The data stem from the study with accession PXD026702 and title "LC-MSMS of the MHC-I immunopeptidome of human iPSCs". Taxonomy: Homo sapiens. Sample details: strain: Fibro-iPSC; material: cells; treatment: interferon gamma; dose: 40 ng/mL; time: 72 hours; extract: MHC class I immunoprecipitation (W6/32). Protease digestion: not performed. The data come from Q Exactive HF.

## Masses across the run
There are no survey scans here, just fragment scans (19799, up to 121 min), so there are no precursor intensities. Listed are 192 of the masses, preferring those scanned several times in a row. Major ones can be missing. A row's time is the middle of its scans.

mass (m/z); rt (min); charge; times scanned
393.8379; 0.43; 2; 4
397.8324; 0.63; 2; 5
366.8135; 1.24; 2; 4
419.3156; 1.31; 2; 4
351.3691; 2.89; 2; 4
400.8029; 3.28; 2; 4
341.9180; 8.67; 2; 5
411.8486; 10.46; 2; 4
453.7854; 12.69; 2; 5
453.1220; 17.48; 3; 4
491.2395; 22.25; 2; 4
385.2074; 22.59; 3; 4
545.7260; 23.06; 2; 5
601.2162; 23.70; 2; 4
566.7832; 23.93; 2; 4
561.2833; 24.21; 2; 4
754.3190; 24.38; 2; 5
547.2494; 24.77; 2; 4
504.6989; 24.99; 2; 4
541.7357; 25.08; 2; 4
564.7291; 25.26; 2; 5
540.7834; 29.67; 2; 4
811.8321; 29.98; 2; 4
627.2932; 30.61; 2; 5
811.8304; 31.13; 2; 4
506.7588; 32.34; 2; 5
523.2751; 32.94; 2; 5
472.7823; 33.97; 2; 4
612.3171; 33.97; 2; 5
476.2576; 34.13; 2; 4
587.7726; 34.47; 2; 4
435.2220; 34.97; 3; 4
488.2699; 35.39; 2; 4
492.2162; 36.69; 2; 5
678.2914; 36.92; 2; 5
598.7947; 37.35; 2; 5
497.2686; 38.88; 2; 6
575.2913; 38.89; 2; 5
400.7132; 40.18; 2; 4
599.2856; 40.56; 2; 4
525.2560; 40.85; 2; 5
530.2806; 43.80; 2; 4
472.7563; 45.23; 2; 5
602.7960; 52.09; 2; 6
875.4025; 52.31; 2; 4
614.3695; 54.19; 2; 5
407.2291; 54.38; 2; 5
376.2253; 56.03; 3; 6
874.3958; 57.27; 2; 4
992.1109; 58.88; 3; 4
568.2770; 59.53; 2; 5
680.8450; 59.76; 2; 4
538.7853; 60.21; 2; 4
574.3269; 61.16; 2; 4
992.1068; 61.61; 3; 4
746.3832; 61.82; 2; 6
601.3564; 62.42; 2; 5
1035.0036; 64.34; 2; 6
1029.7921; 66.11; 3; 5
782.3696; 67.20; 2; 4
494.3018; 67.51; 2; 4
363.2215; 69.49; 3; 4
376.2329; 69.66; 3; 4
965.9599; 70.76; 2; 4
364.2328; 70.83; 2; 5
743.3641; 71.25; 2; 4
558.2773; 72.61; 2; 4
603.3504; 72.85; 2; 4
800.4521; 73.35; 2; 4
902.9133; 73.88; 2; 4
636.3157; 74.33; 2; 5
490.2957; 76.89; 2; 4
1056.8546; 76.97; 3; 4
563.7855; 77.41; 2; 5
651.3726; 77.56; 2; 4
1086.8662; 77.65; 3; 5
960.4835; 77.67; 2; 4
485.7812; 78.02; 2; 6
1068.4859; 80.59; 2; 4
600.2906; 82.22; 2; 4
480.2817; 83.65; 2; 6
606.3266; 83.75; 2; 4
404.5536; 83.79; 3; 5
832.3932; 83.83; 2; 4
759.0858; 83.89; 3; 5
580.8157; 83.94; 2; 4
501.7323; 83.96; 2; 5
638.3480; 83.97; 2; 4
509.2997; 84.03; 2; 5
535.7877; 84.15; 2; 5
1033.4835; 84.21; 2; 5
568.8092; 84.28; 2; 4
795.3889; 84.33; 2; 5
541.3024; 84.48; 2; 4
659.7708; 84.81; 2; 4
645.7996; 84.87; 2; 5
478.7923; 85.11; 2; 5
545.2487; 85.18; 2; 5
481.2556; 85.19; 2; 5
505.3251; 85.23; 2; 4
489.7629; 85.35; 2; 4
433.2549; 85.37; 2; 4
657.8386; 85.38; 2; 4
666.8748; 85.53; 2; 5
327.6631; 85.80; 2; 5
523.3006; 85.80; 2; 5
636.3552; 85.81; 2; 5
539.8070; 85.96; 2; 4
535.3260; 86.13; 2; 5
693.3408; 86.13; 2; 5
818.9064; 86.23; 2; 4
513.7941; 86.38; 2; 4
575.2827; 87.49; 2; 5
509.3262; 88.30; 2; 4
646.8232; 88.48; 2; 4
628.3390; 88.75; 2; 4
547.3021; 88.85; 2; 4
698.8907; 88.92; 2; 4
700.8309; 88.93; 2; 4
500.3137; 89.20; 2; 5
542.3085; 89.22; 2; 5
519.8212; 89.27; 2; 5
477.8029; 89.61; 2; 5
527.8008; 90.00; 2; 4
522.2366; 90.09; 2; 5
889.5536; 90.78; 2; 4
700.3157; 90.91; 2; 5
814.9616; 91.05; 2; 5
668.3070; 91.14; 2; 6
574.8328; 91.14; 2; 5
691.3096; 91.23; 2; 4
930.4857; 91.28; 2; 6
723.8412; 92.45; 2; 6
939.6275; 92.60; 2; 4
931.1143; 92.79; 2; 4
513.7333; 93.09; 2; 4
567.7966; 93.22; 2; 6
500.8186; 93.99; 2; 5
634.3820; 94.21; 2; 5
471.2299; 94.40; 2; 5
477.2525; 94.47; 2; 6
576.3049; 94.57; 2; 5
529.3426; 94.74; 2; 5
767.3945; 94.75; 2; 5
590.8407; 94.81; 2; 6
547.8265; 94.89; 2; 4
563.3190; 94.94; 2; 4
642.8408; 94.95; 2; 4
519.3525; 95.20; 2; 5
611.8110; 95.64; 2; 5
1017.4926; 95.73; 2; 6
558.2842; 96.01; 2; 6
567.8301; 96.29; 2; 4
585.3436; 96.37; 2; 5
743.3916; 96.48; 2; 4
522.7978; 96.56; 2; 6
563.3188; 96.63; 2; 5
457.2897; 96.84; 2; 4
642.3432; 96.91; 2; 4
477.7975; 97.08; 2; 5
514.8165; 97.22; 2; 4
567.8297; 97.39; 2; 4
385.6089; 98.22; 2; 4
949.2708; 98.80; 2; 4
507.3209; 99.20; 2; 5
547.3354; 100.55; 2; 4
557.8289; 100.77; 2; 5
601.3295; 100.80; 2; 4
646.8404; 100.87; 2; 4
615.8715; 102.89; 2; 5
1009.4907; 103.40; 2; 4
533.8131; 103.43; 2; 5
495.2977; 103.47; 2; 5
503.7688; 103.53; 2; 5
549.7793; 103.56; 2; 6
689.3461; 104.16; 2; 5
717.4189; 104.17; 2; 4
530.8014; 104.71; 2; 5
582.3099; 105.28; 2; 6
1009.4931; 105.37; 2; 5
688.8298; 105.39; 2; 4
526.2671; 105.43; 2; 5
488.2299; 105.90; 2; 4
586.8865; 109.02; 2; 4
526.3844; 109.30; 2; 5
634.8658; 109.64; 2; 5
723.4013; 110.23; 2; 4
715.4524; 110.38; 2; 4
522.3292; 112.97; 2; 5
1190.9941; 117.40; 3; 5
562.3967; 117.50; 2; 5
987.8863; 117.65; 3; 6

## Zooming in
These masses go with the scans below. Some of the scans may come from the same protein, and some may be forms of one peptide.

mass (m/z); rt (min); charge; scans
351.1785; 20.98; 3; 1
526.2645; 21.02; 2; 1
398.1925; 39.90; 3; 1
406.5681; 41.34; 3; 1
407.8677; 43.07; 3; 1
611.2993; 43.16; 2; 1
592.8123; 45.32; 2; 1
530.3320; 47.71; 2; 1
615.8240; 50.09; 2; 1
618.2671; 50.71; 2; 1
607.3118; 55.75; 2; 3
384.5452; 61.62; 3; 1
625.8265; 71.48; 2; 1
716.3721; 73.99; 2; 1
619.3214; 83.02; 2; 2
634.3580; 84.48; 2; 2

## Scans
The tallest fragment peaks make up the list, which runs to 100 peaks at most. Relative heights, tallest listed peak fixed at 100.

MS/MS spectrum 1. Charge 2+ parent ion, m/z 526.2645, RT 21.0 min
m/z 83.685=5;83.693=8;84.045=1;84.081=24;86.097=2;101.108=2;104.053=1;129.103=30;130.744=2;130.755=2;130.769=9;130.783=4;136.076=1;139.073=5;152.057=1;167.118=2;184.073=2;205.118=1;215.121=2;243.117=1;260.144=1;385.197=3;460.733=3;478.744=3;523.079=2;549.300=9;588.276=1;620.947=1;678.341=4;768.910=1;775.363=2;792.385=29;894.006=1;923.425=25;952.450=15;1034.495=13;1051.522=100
Best hit: KMNESTRSV
Match probability: 99%
Lower-ranked matches: n/a
Protein: DNA replication licensing factor MCM4 (MCM4, P33991)
Fragment ions: 84.045 [immonium E-H2O], 84.081 [immonium K-NH3], 101.108 [a1], 104.053 [immonium M], 205.118 [y2], 243.117 [b2-NH3], 260.144 [b2], 549.300 [y5], 678.341 [y6], 775.363 [y7-NH3], 792.385 [y7], 923.425 [y8], 1051.522 [prec]

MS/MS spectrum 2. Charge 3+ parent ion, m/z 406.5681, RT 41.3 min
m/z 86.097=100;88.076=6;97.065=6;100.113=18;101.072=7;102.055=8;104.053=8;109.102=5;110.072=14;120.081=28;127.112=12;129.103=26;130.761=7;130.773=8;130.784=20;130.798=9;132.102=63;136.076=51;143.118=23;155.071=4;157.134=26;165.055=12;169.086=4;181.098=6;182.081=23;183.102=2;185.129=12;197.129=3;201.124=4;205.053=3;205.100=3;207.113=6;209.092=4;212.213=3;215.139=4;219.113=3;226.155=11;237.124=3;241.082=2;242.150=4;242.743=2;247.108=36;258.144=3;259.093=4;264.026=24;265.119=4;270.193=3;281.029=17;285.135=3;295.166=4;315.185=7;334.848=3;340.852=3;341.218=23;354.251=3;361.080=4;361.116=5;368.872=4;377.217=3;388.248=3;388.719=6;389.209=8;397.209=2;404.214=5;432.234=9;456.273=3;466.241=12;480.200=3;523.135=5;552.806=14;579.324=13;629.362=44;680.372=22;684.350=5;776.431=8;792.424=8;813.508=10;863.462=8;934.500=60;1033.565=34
Best hit: LAVASFPKKQE
Match probability: 99%
Lower-ranked matches: n/a
Protein: Cytochrome c oxidase subunit 7A2, mitochondrial (COX7A2, P14406)
Fragment ions: 86.097 [immonium L/I], 101.072 [immonium Q], 102.055 [immonium E], 120.081 [immonium F], 157.134 [a2], 185.129 [b2], 242.150 [int AVA], 258.144 [y4-NH3++], 259.093 [y2-NH3], 315.185 [y5++], 354.251 [int PKK], 368.872 [y10+++], 388.719 [y6++], 404.214 [y3], 432.234 [y7++], 552.806 [y10++], 629.362 [y5], 776.431 [y6], 863.462 [y7], 934.500 [y8], 1033.565 [y9]

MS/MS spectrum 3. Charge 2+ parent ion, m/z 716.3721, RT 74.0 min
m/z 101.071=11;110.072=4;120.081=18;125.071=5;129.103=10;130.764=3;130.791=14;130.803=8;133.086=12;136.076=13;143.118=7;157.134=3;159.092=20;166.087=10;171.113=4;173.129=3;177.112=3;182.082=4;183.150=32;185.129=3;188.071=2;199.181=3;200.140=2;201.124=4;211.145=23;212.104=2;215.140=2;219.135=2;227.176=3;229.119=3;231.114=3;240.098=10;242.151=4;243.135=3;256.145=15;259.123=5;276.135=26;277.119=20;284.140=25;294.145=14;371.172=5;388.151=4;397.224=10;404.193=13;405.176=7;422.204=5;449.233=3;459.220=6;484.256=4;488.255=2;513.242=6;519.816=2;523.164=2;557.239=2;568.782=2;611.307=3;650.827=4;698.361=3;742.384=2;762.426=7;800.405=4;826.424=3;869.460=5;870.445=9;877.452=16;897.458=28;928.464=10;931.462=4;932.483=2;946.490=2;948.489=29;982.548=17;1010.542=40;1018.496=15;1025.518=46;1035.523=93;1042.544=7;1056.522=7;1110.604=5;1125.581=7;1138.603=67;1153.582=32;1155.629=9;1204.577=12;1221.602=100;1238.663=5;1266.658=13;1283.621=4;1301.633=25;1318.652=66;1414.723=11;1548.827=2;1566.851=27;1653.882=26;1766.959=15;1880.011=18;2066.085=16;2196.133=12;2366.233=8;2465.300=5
Best hit: LPWSADRAIQQF
Match probability: 99%
Lower-ranked matches: n/a
Protein: Protein strawberry notch homolog 2 (SBNO2, Q9Y2G9) (or a close relative)
Fragment ions: 101.071 [immonium Q], 120.081 [immonium F], 157.134 [int AI-CO], 159.092 [immonium W], 166.087 [y1], 183.150 [a2], 185.129 [int AI], 211.145 [b2], 242.151 [int IQ], 256.145 [int PW-CO], 276.135 [y2-H2O], 277.119 [y2-NH3], 284.140 [int PW], 294.145 [y2], 371.172 [int PWS], 397.224 [b3], 404.193 [y3-H2O], 405.176 [y3-NH3], 422.204 [y3], 449.233 [b8++], 484.256 [b4], 557.239 [int PWSAD], 611.307 [y10++], 650.827 [y11-H2O++], 762.426 [y6], 826.424 [b7], 869.460 [a8], 877.452 [y7], 897.458 [b8], 931.462 [y8-NH3], 948.489 [y8], 982.548 [a9], 1010.542 [b9], 1018.496 [y9-NH3], 1035.523 [y9], 1110.604 [a10], 1138.603 [b10], 1204.577 [y10-NH3], 1221.602 [y10], 1238.663 [a11], 1266.658 [b11], 1301.633 [y11-NH3], 1318.652 [y11]

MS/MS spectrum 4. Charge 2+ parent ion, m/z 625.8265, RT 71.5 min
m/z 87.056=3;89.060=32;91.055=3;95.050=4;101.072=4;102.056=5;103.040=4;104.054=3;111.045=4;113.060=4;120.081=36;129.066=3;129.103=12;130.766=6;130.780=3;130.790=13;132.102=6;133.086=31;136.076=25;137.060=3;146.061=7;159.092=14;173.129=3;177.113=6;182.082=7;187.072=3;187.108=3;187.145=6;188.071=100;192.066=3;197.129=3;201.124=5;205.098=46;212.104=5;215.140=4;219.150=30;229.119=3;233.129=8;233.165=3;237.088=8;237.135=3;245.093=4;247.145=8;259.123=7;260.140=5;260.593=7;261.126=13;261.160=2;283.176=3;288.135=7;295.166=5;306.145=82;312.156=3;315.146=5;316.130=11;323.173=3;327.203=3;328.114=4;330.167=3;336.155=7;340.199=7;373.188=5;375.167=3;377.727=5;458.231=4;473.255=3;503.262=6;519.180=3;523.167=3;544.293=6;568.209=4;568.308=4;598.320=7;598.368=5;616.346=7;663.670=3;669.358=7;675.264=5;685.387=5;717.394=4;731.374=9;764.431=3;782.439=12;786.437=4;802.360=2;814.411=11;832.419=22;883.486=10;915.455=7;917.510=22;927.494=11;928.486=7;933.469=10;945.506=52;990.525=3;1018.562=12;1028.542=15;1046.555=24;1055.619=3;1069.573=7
Best hit: YPNKLDTITW
Match probability: 99%
Lower-ranked matches: n/a
Protein: Lysophosphatidylcholine acyltransferase 1 (LPCAT1, Q8NF37)
Fragment ions: 87.056 [immonium N], 136.076 [immonium Y], 159.092 [immonium W], 205.098 [y1], 233.129 [a2], 261.126 [b2], 288.135 [y2-H2O], 306.145 [y2], 312.156 [int LDT-H2O], 330.167 [int LDT], 340.199 [int PNK], 375.167 [b3], 473.255 [b8++], 503.262 [b4], 544.293 [y9++], 568.308 [int PNKLD], 616.346 [b5], 669.358 [int PNKLDT], 731.374 [b6], 814.411 [b7-H2O], 832.419 [b7], 917.510 [a8], 927.494 [b8-H2O], 928.486 [b8-NH3], 945.506 [b8], 990.525 [y8], 1018.562 [a9], 1028.542 [b9-H2O], 1046.555 [b9], 1069.573 [y9-H2O]

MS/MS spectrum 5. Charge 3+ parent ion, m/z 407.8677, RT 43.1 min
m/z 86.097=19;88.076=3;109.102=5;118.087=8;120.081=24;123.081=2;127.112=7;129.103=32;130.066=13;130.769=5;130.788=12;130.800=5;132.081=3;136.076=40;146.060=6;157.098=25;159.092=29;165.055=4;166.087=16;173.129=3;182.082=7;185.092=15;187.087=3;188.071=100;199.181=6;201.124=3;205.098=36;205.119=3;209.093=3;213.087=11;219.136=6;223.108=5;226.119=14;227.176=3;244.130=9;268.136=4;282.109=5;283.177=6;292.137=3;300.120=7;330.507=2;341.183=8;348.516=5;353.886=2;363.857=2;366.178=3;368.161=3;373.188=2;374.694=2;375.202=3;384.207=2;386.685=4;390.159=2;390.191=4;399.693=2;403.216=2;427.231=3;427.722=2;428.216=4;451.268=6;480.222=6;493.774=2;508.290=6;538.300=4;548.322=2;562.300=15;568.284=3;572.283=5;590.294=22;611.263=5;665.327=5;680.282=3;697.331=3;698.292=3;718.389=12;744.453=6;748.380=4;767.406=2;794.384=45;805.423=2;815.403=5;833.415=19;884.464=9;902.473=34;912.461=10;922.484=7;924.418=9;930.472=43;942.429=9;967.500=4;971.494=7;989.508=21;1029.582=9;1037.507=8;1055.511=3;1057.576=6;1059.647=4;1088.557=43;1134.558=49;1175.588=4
Best hit: SPDKPGKGSYW
Match probability: 99%
Lower-ranked matches: n/a
Protein: Hepatocyte nuclear factor 3-alpha (FOXA1, P55317) (or a close relative)
Fragment ions: 136.076 [immonium Y], 157.098 [a2], 159.092 [immonium W], 185.092 [b2], 187.087 [y1-H2O], 205.098 [y1], 282.109 [b3-H2O], 283.177 [int KPG], 300.120 [b3], 341.183 [int PDK], 368.161 [y2], 375.202 [b8-H2O++], 384.207 [b8++], 427.231 [int PGKGS], 427.722 [b9++], 428.216 [b4], 590.294 [int PGKGSY], 697.331 [y6], 767.406 [b8], 794.384 [y7], 922.484 [y8], 1037.507 [y9], 1134.558 [y10]

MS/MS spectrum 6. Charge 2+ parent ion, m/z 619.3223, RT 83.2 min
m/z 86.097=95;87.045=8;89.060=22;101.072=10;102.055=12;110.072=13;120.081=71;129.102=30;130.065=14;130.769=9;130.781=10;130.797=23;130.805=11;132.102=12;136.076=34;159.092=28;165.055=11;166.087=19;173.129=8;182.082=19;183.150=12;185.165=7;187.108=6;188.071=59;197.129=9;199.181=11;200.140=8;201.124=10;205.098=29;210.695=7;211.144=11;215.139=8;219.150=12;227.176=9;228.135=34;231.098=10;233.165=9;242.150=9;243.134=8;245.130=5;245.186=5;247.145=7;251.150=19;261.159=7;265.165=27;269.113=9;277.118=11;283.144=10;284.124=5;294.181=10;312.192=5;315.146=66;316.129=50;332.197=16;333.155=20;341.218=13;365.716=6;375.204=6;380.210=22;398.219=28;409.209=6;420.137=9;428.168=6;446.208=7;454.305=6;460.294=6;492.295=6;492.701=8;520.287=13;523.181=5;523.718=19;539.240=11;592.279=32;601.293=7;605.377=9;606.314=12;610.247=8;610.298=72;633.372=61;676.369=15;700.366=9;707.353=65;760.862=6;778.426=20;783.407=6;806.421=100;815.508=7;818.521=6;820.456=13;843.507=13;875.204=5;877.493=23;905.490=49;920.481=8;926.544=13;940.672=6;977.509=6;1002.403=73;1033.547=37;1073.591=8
Best hit: HLFPDPVVQW
Match probability: 99%
Lower-ranked matches: n/a
Protein: Transmembrane protein 177 (TMEM177, Q53S58)
Fragment ions: 86.097 [immonium L/I], 101.072 [immonium Q], 110.072 [immonium H], 120.081 [immonium F], 159.092 [immonium W], 205.098 [y1], 251.150 [b2], 315.146 [y2-H2O], 316.129 [y2-NH3], 333.155 [y2], 380.210 [b3-H2O], 398.219 [b3], 409.209 [int PDPV], 610.298 [b5], 707.353 [b6], 778.426 [a7], 806.421 [b7], 877.493 [a8], 905.490 [b8], 1033.547 [b9]

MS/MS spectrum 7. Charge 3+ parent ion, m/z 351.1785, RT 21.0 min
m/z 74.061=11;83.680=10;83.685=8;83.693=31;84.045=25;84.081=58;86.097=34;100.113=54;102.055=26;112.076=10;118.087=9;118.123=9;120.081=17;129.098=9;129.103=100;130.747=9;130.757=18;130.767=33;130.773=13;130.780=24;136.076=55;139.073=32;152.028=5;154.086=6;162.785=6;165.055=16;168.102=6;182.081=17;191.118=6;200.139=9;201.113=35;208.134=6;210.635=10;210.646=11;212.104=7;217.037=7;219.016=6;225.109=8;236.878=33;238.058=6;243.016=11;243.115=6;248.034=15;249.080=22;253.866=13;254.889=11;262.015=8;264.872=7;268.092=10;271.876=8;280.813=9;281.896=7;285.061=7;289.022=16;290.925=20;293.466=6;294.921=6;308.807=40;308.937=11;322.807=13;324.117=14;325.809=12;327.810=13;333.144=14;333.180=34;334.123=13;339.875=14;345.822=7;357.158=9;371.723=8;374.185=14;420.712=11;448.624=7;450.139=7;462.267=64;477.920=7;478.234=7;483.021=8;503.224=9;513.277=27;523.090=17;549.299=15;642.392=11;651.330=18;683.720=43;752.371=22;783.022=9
Best hit: KMNESTRSV
Match probability: 90%
Lower-ranked matches: n/a
Protein: DNA replication licensing factor MCM4 (MCM4, P33991)
Fragment ions: 74.061 [immonium T], 84.045 [immonium E-H2O], 84.081 [immonium K-NH3], 102.055 [immonium E], 118.087 [y1], 243.115 [b2-NH3], 357.158 [b3-NH3], 374.185 [b3], 462.267 [y4], 503.224 [b4], 549.299 [y5]

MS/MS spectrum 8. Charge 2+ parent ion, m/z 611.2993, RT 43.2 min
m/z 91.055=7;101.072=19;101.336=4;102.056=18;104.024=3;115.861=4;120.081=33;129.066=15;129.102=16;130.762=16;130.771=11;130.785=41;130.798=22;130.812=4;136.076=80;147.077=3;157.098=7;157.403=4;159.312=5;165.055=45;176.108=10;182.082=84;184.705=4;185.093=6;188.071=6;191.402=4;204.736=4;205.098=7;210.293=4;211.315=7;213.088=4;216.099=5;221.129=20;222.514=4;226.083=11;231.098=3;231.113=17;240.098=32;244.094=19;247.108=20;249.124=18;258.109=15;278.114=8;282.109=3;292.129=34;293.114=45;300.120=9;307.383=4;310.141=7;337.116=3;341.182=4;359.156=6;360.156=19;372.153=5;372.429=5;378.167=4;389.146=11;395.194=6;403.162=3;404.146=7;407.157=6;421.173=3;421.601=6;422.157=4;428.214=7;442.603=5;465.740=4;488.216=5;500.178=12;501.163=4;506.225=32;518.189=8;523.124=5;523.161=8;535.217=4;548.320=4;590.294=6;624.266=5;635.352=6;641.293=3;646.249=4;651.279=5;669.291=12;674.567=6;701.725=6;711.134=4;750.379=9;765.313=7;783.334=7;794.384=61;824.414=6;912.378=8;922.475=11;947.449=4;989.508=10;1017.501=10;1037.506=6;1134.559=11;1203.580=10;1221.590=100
The same neutral mass as scan 5, in a different charge state and at about the same time. The peaks in common include scan 5's b2, b3, b4, y1, y7, y8, y9 and y10.
Best hit: SPDKPGKGSYW
Match probability: 95%
Lower-ranked matches: n/a
Protein: Hepatocyte nuclear factor 3-alpha (FOXA1, P55317) (or a close relative)
Fragment ions: 136.076 [immonium Y], 157.098 [a2], 185.093 [b2], 205.098 [y1], 282.109 [b3-H2O], 300.120 [b3], 428.214 [b4], 750.379 [b8-NH3], 794.384 [y7], 922.475 [y8], 989.508 [a10], 1017.501 [b10], 1037.506 [y9], 1134.559 [y10], 1221.590 [prec]
Looks chimeric with: FTEQYNEQY [z=2] - 182.082 [y1], 249.124 [b2], 310.141 [y2], 378.167 [b3], 506.225 [b4], 669.291 [b5], 783.334 [b6], 912.378 [b7]

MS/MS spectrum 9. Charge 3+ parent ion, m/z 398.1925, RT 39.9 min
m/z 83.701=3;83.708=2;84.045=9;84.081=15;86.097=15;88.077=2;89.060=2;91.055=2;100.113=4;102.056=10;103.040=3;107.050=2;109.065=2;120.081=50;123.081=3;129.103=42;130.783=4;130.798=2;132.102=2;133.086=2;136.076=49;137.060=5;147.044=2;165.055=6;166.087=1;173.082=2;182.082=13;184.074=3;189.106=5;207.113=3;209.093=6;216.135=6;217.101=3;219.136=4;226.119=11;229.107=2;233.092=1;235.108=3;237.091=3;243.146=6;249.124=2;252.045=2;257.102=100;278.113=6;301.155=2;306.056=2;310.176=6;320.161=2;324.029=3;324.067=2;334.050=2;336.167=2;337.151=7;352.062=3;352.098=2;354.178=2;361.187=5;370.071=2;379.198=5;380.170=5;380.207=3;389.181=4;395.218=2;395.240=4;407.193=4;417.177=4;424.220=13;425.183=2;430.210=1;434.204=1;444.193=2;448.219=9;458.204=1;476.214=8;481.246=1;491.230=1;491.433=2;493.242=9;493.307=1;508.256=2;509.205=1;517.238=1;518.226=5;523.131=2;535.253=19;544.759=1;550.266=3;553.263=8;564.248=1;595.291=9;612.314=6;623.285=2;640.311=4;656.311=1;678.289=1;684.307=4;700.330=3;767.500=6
Best hit: SKYNFENKY
Match probability: 99%
Lower-ranked matches: n/a
Protein: Protein strawberry notch homolog 2 (SBNO2, Q9Y2G9)
Fragment ions: 84.045 [immonium E-H2O], 84.081 [immonium K-NH3], 102.056 [immonium E], 120.081 [immonium F], 136.076 [immonium Y], 182.082 [y1], 216.135 [b2], 310.176 [y2], 361.187 [b3-H2O], 379.198 [b3], 407.193 [y3-NH3], 424.220 [y3], 425.183 [int YNF], 476.214 [b4-NH3], 493.242 [b4], 535.253 [y4-H2O], 544.759 [y8-NH3++], 553.263 [y4], 612.314 [a5], 623.285 [b5-NH3], 640.311 [b5], 700.330 [y5]

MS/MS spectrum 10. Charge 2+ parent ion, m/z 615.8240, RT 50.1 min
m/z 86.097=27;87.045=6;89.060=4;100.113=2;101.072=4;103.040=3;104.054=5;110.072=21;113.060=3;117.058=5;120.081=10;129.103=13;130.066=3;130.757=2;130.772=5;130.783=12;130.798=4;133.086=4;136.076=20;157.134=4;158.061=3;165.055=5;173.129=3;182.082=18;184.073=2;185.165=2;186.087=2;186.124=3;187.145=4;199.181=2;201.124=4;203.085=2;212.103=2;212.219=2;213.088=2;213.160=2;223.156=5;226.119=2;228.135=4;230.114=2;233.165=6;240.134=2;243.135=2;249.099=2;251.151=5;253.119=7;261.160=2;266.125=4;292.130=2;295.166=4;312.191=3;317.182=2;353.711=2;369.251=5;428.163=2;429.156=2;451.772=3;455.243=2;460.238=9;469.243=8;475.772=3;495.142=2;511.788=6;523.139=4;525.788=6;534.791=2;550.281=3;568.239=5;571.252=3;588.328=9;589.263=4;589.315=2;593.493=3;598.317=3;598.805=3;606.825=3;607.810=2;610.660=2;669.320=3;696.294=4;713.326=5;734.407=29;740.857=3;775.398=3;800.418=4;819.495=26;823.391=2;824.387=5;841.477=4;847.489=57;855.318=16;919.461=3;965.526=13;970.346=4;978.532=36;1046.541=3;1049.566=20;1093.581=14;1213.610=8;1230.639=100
Best hit: HQLRAQIMAY
Match probability: 99%
Lower-ranked matches: n/a
Protein: SWI/SNF-related matrix-associated actin-dependent regulator of chromatin subfamily A member 4 (SMARCA4, P51532)
Fragment ions: 86.097 [immonium L/I], 101.072 [immonium Q], 104.054 [immonium M], 110.072 [immonium H], 136.076 [immonium Y], 182.082 [y1], 203.085 [int MA], 249.099 [b2-NH3], 253.119 [y2], 266.125 [b2], 295.166 [b5-NH3++], 606.825 [prec-H2O++], 734.407 [b6], 819.495 [a7], 847.489 [b7], 965.526 [y8], 978.532 [b8], 1049.566 [b9], 1093.581 [y9], 1230.639 [prec]

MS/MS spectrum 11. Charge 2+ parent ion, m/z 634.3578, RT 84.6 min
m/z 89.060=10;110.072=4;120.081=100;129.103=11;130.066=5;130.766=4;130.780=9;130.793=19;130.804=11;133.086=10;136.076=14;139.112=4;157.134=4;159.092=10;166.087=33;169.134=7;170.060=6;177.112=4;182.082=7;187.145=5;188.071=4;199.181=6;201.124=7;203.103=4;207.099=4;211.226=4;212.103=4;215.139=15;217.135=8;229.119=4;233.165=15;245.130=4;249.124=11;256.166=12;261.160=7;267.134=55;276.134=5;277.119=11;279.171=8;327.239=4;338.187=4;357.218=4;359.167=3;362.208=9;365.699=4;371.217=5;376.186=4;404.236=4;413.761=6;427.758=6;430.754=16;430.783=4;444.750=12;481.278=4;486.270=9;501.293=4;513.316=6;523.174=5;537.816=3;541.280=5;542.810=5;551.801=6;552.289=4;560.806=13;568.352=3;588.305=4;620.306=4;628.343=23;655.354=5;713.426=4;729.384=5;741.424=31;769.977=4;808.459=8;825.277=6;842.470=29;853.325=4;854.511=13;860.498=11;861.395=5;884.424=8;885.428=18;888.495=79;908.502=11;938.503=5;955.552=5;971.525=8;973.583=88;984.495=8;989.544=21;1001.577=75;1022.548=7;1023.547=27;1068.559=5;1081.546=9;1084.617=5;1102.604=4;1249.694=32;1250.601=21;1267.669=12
Best hit: RKVEDLFLTF
Match probability: 99%
Lower-ranked matches: n/a
Protein: Spectrin alpha chain, non-erythrocytic 1 (SPTAN1, Q13813)
Fragment ions: 120.081 [immonium F], 166.087 [y1], 249.124 [y2-H2O], 267.134 [y2], 362.208 [y3-H2O], 371.217 [b6++], 376.186 [int DLF], 444.750 [b7++], 501.293 [b8++], 513.316 [b4], 542.810 [b9-H2O++], 628.343 [b5], 713.426 [a6], 741.424 [b6], 860.498 [a7], 888.495 [b7], 973.583 [a8], 1001.577 [b8], 1084.617 [b9-H2O]

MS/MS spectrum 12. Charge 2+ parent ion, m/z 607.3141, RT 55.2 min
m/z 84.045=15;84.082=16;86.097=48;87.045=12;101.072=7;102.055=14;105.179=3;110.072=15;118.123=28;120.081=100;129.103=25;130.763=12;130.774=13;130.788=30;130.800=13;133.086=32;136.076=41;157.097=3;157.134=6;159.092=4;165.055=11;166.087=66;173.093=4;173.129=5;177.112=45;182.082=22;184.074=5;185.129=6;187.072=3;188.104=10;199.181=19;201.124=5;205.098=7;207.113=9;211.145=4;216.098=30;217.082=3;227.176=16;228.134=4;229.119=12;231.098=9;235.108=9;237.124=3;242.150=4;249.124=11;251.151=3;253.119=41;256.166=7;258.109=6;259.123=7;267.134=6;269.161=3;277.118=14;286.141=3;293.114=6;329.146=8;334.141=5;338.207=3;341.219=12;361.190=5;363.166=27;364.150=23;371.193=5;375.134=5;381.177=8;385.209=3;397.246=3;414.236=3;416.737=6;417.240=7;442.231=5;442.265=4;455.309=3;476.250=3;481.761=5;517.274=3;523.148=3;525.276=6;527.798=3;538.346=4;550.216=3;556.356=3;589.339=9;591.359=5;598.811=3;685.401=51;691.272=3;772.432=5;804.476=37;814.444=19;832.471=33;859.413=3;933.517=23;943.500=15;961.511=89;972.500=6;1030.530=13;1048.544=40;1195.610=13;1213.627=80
Best hit: RKVATEFESF
Match probability: 99%
Lower-ranked matches: n/a
Protein: Caspase-3 (CASP3, P42574)
Fragment ions: 84.045 [immonium E-H2O], 84.082 [immonium K-NH3], 102.055 [immonium E], 120.081 [immonium F], 166.087 [y1], 235.108 [y2-H2O], 253.119 [y2], 364.150 [y3-H2O], 416.737 [b7++], 455.309 [b4], 538.346 [b5-H2O], 556.356 [b5], 685.401 [b6], 804.476 [a7], 832.471 [b7], 933.517 [a8], 943.500 [b8-H2O], 961.511 [b8], 1030.530 [b9-H2O], 1048.544 [b9], 1213.627 [prec]

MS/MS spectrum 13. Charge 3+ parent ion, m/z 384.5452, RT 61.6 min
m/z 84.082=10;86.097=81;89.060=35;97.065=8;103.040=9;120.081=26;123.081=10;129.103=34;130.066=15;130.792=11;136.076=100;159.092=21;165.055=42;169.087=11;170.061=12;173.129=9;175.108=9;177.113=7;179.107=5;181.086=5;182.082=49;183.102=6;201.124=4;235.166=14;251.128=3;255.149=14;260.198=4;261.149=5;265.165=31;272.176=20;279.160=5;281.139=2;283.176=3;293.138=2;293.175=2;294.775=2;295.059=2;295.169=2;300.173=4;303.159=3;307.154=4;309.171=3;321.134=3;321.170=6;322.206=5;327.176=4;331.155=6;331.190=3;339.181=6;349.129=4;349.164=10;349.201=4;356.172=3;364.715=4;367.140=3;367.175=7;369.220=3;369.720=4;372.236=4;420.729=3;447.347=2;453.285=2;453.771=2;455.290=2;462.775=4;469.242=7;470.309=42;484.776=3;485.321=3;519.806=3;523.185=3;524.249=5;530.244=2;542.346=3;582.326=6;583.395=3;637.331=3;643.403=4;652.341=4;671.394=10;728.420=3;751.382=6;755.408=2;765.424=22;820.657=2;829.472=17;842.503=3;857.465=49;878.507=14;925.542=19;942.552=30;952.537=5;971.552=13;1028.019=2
Best hit: SKRIWGELY
Match probability: 99%
Lower-ranked matches: n/a
Protein: Nucleolar GTP-binding protein 2 (GNL2, Q13823)
Fragment ions: 84.082 [immonium K-NH3], 86.097 [immonium L/I], 136.076 [immonium Y], 159.092 [immonium W], 182.082 [y1], 295.169 [y2], 364.715 [b6++], 372.236 [b3], 420.729 [b7-NH3++], 485.321 [b4], 643.403 [a5], 671.394 [b5], 728.420 [b6], 829.472 [a7], 857.465 [b7], 952.537 [b8-H2O]

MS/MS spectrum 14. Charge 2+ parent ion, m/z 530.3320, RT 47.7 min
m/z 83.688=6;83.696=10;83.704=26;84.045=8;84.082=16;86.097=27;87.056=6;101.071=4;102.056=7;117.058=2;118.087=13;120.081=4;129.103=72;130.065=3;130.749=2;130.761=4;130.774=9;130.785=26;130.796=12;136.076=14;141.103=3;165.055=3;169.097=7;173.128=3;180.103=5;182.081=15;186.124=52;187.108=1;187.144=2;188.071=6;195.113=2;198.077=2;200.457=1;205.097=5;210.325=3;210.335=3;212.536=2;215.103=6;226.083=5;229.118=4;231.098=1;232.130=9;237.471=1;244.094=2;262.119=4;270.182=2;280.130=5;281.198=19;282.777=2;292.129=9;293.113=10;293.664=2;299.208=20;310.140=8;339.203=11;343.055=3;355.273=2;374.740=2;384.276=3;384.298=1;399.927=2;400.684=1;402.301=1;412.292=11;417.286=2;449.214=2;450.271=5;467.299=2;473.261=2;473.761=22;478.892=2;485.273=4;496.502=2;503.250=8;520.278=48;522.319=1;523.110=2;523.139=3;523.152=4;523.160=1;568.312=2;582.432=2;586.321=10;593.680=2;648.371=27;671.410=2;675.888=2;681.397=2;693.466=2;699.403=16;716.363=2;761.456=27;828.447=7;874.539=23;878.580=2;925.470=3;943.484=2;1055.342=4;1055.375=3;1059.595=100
Best hit: GKIIKPLQY
Match probability: 99%
Lower-ranked matches: n/a
Protein: Nucleolar GTP-binding protein 2 (GNL2, Q13823)
Fragment ions: 84.045 [immonium Q-NH3], 84.082 [immonium K-NH3], 86.097 [immonium L/I], 101.071 [immonium Q], 136.076 [immonium Y], 169.097 [b2-NH3], 182.081 [y1], 186.124 [b2], 281.198 [b3-H2O], 292.129 [y2-H2O], 293.113 [y2-NH3], 299.208 [b3], 310.140 [y2], 339.203 [int PLQ], 355.273 [int KII], 384.298 [a4], 412.292 [b4], 467.299 [int KPLQ], 503.250 [y4-NH3], 520.278 [y4], 648.371 [y5], 761.456 [y6], 874.539 [y7], 878.580 [b8]

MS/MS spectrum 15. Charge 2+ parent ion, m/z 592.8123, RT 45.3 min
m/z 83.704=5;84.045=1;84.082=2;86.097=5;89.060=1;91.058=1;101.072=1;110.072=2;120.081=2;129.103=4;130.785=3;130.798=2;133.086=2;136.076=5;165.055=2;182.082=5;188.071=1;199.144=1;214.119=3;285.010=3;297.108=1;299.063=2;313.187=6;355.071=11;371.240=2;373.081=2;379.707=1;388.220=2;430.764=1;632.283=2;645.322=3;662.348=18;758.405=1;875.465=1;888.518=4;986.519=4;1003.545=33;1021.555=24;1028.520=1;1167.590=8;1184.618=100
Best hit: RHRPDLIDY
Match probability: 99%
Lower-ranked matches: n/a
Protein: Alpha-actinin-2 (ACTN2, P35609) (or a close relative)
Fragment ions: 86.097 [immonium L/I], 110.072 [immonium H], 136.076 [immonium Y], 182.082 [y1], 297.108 [y2], 379.707 [b6-NH3++], 388.220 [b6++], 645.322 [b5-NH3], 662.348 [b5], 758.405 [b6-NH3], 888.518 [b7], 986.519 [b8-NH3], 1003.545 [b8], 1028.520 [y8], 1184.618 [prec]

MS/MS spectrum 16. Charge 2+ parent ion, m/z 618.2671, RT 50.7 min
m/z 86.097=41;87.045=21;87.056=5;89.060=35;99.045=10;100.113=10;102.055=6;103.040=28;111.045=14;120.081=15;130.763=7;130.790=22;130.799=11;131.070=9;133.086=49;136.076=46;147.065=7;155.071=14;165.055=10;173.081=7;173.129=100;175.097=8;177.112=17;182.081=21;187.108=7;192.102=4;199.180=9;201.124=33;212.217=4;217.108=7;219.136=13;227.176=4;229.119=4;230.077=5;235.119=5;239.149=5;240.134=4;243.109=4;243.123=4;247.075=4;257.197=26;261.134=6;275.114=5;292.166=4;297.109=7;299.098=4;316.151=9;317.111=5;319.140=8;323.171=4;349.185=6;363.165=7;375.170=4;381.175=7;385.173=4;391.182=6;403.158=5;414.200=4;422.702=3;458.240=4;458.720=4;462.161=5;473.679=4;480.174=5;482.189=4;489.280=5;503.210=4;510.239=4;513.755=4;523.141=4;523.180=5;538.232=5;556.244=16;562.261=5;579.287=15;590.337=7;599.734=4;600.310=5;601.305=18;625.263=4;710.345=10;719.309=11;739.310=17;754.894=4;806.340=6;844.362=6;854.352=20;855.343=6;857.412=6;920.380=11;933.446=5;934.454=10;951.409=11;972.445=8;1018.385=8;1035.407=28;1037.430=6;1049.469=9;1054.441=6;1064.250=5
Best hit: SLDNSYKMDY
Match probability: 99%
Lower-ranked matches: n/a
Protein: Caspase-3 (CASP3, P42574)
Fragment ions: 86.097 [immonium L/I], 87.056 [immonium N], 136.076 [immonium Y], 173.129 [a2], 182.081 [y1], 201.124 [b2], 297.109 [y2], 299.098 [int DNS-H2O], 316.151 [b3], 317.111 [int DNS], 375.170 [int KMD], 480.174 [int DNSY], 510.239 [int SYKM], 538.232 [y4-H2O], 556.244 [y4], 719.309 [y5], 806.340 [y6], 920.380 [y7], 1018.385 [y8-NH3], 1035.407 [y8], 1037.430 [b9-NH3]

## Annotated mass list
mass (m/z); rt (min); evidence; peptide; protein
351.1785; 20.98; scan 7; KMNESTRSV; MCM4
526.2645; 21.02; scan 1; KMNESTRSV; MCM4
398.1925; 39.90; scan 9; SKYNFENKY; SBNO2
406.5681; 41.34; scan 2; LAVASFPKKQE; COX7A2
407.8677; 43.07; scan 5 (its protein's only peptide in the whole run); SPDKPGKGSYW; FOXA1 (or a close relative) (rests on one peptide)
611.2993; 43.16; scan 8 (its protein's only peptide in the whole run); SPDKPGKGSYW; FOXA1 (or a close relative) (rests on one peptide)
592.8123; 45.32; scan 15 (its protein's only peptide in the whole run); RHRPDLIDY; ACTN2 (or a close relative) (rests on one peptide)
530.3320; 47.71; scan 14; GKIIKPLQY; GNL2
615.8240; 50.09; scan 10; HQLRAQIMAY; SMARCA4
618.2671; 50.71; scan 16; SLDNSYKMDY; CASP3
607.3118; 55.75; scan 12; RKVATEFESF; CASP3
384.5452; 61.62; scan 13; SKRIWGELY; GNL2
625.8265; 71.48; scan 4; YPNKLDTITW; LPCAT1
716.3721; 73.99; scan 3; LPWSADRAIQQF; SBNO2 (or a close relative)
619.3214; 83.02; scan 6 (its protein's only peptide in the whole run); HLFPDPVVQW; TMEM177 (rests on one peptide)
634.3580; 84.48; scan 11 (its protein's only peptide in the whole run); RKVEDLFLTF; SPTAN1 (rests on one peptide)

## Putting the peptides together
- Scans 3 and 9: 2 peptides of Protein strawberry notch homolog 2 (SBNO2, Q9Y2G9). These scans cover residues 827-838 and 893-901 of its 1366 residues. 1 of the peptides could also come from a close relative.
- Scans 12 and 16: 2 peptides of Caspase-3 (CASP3, P42574). These scans cover residues 32-41 and 241-250 of its 277 residues.
- Scans 13 and 14: 2 peptides of Nucleolar GTP-binding protein 2 (GNL2, Q13823). These scans cover residues 54-62 and 203-211 of its 731 residues.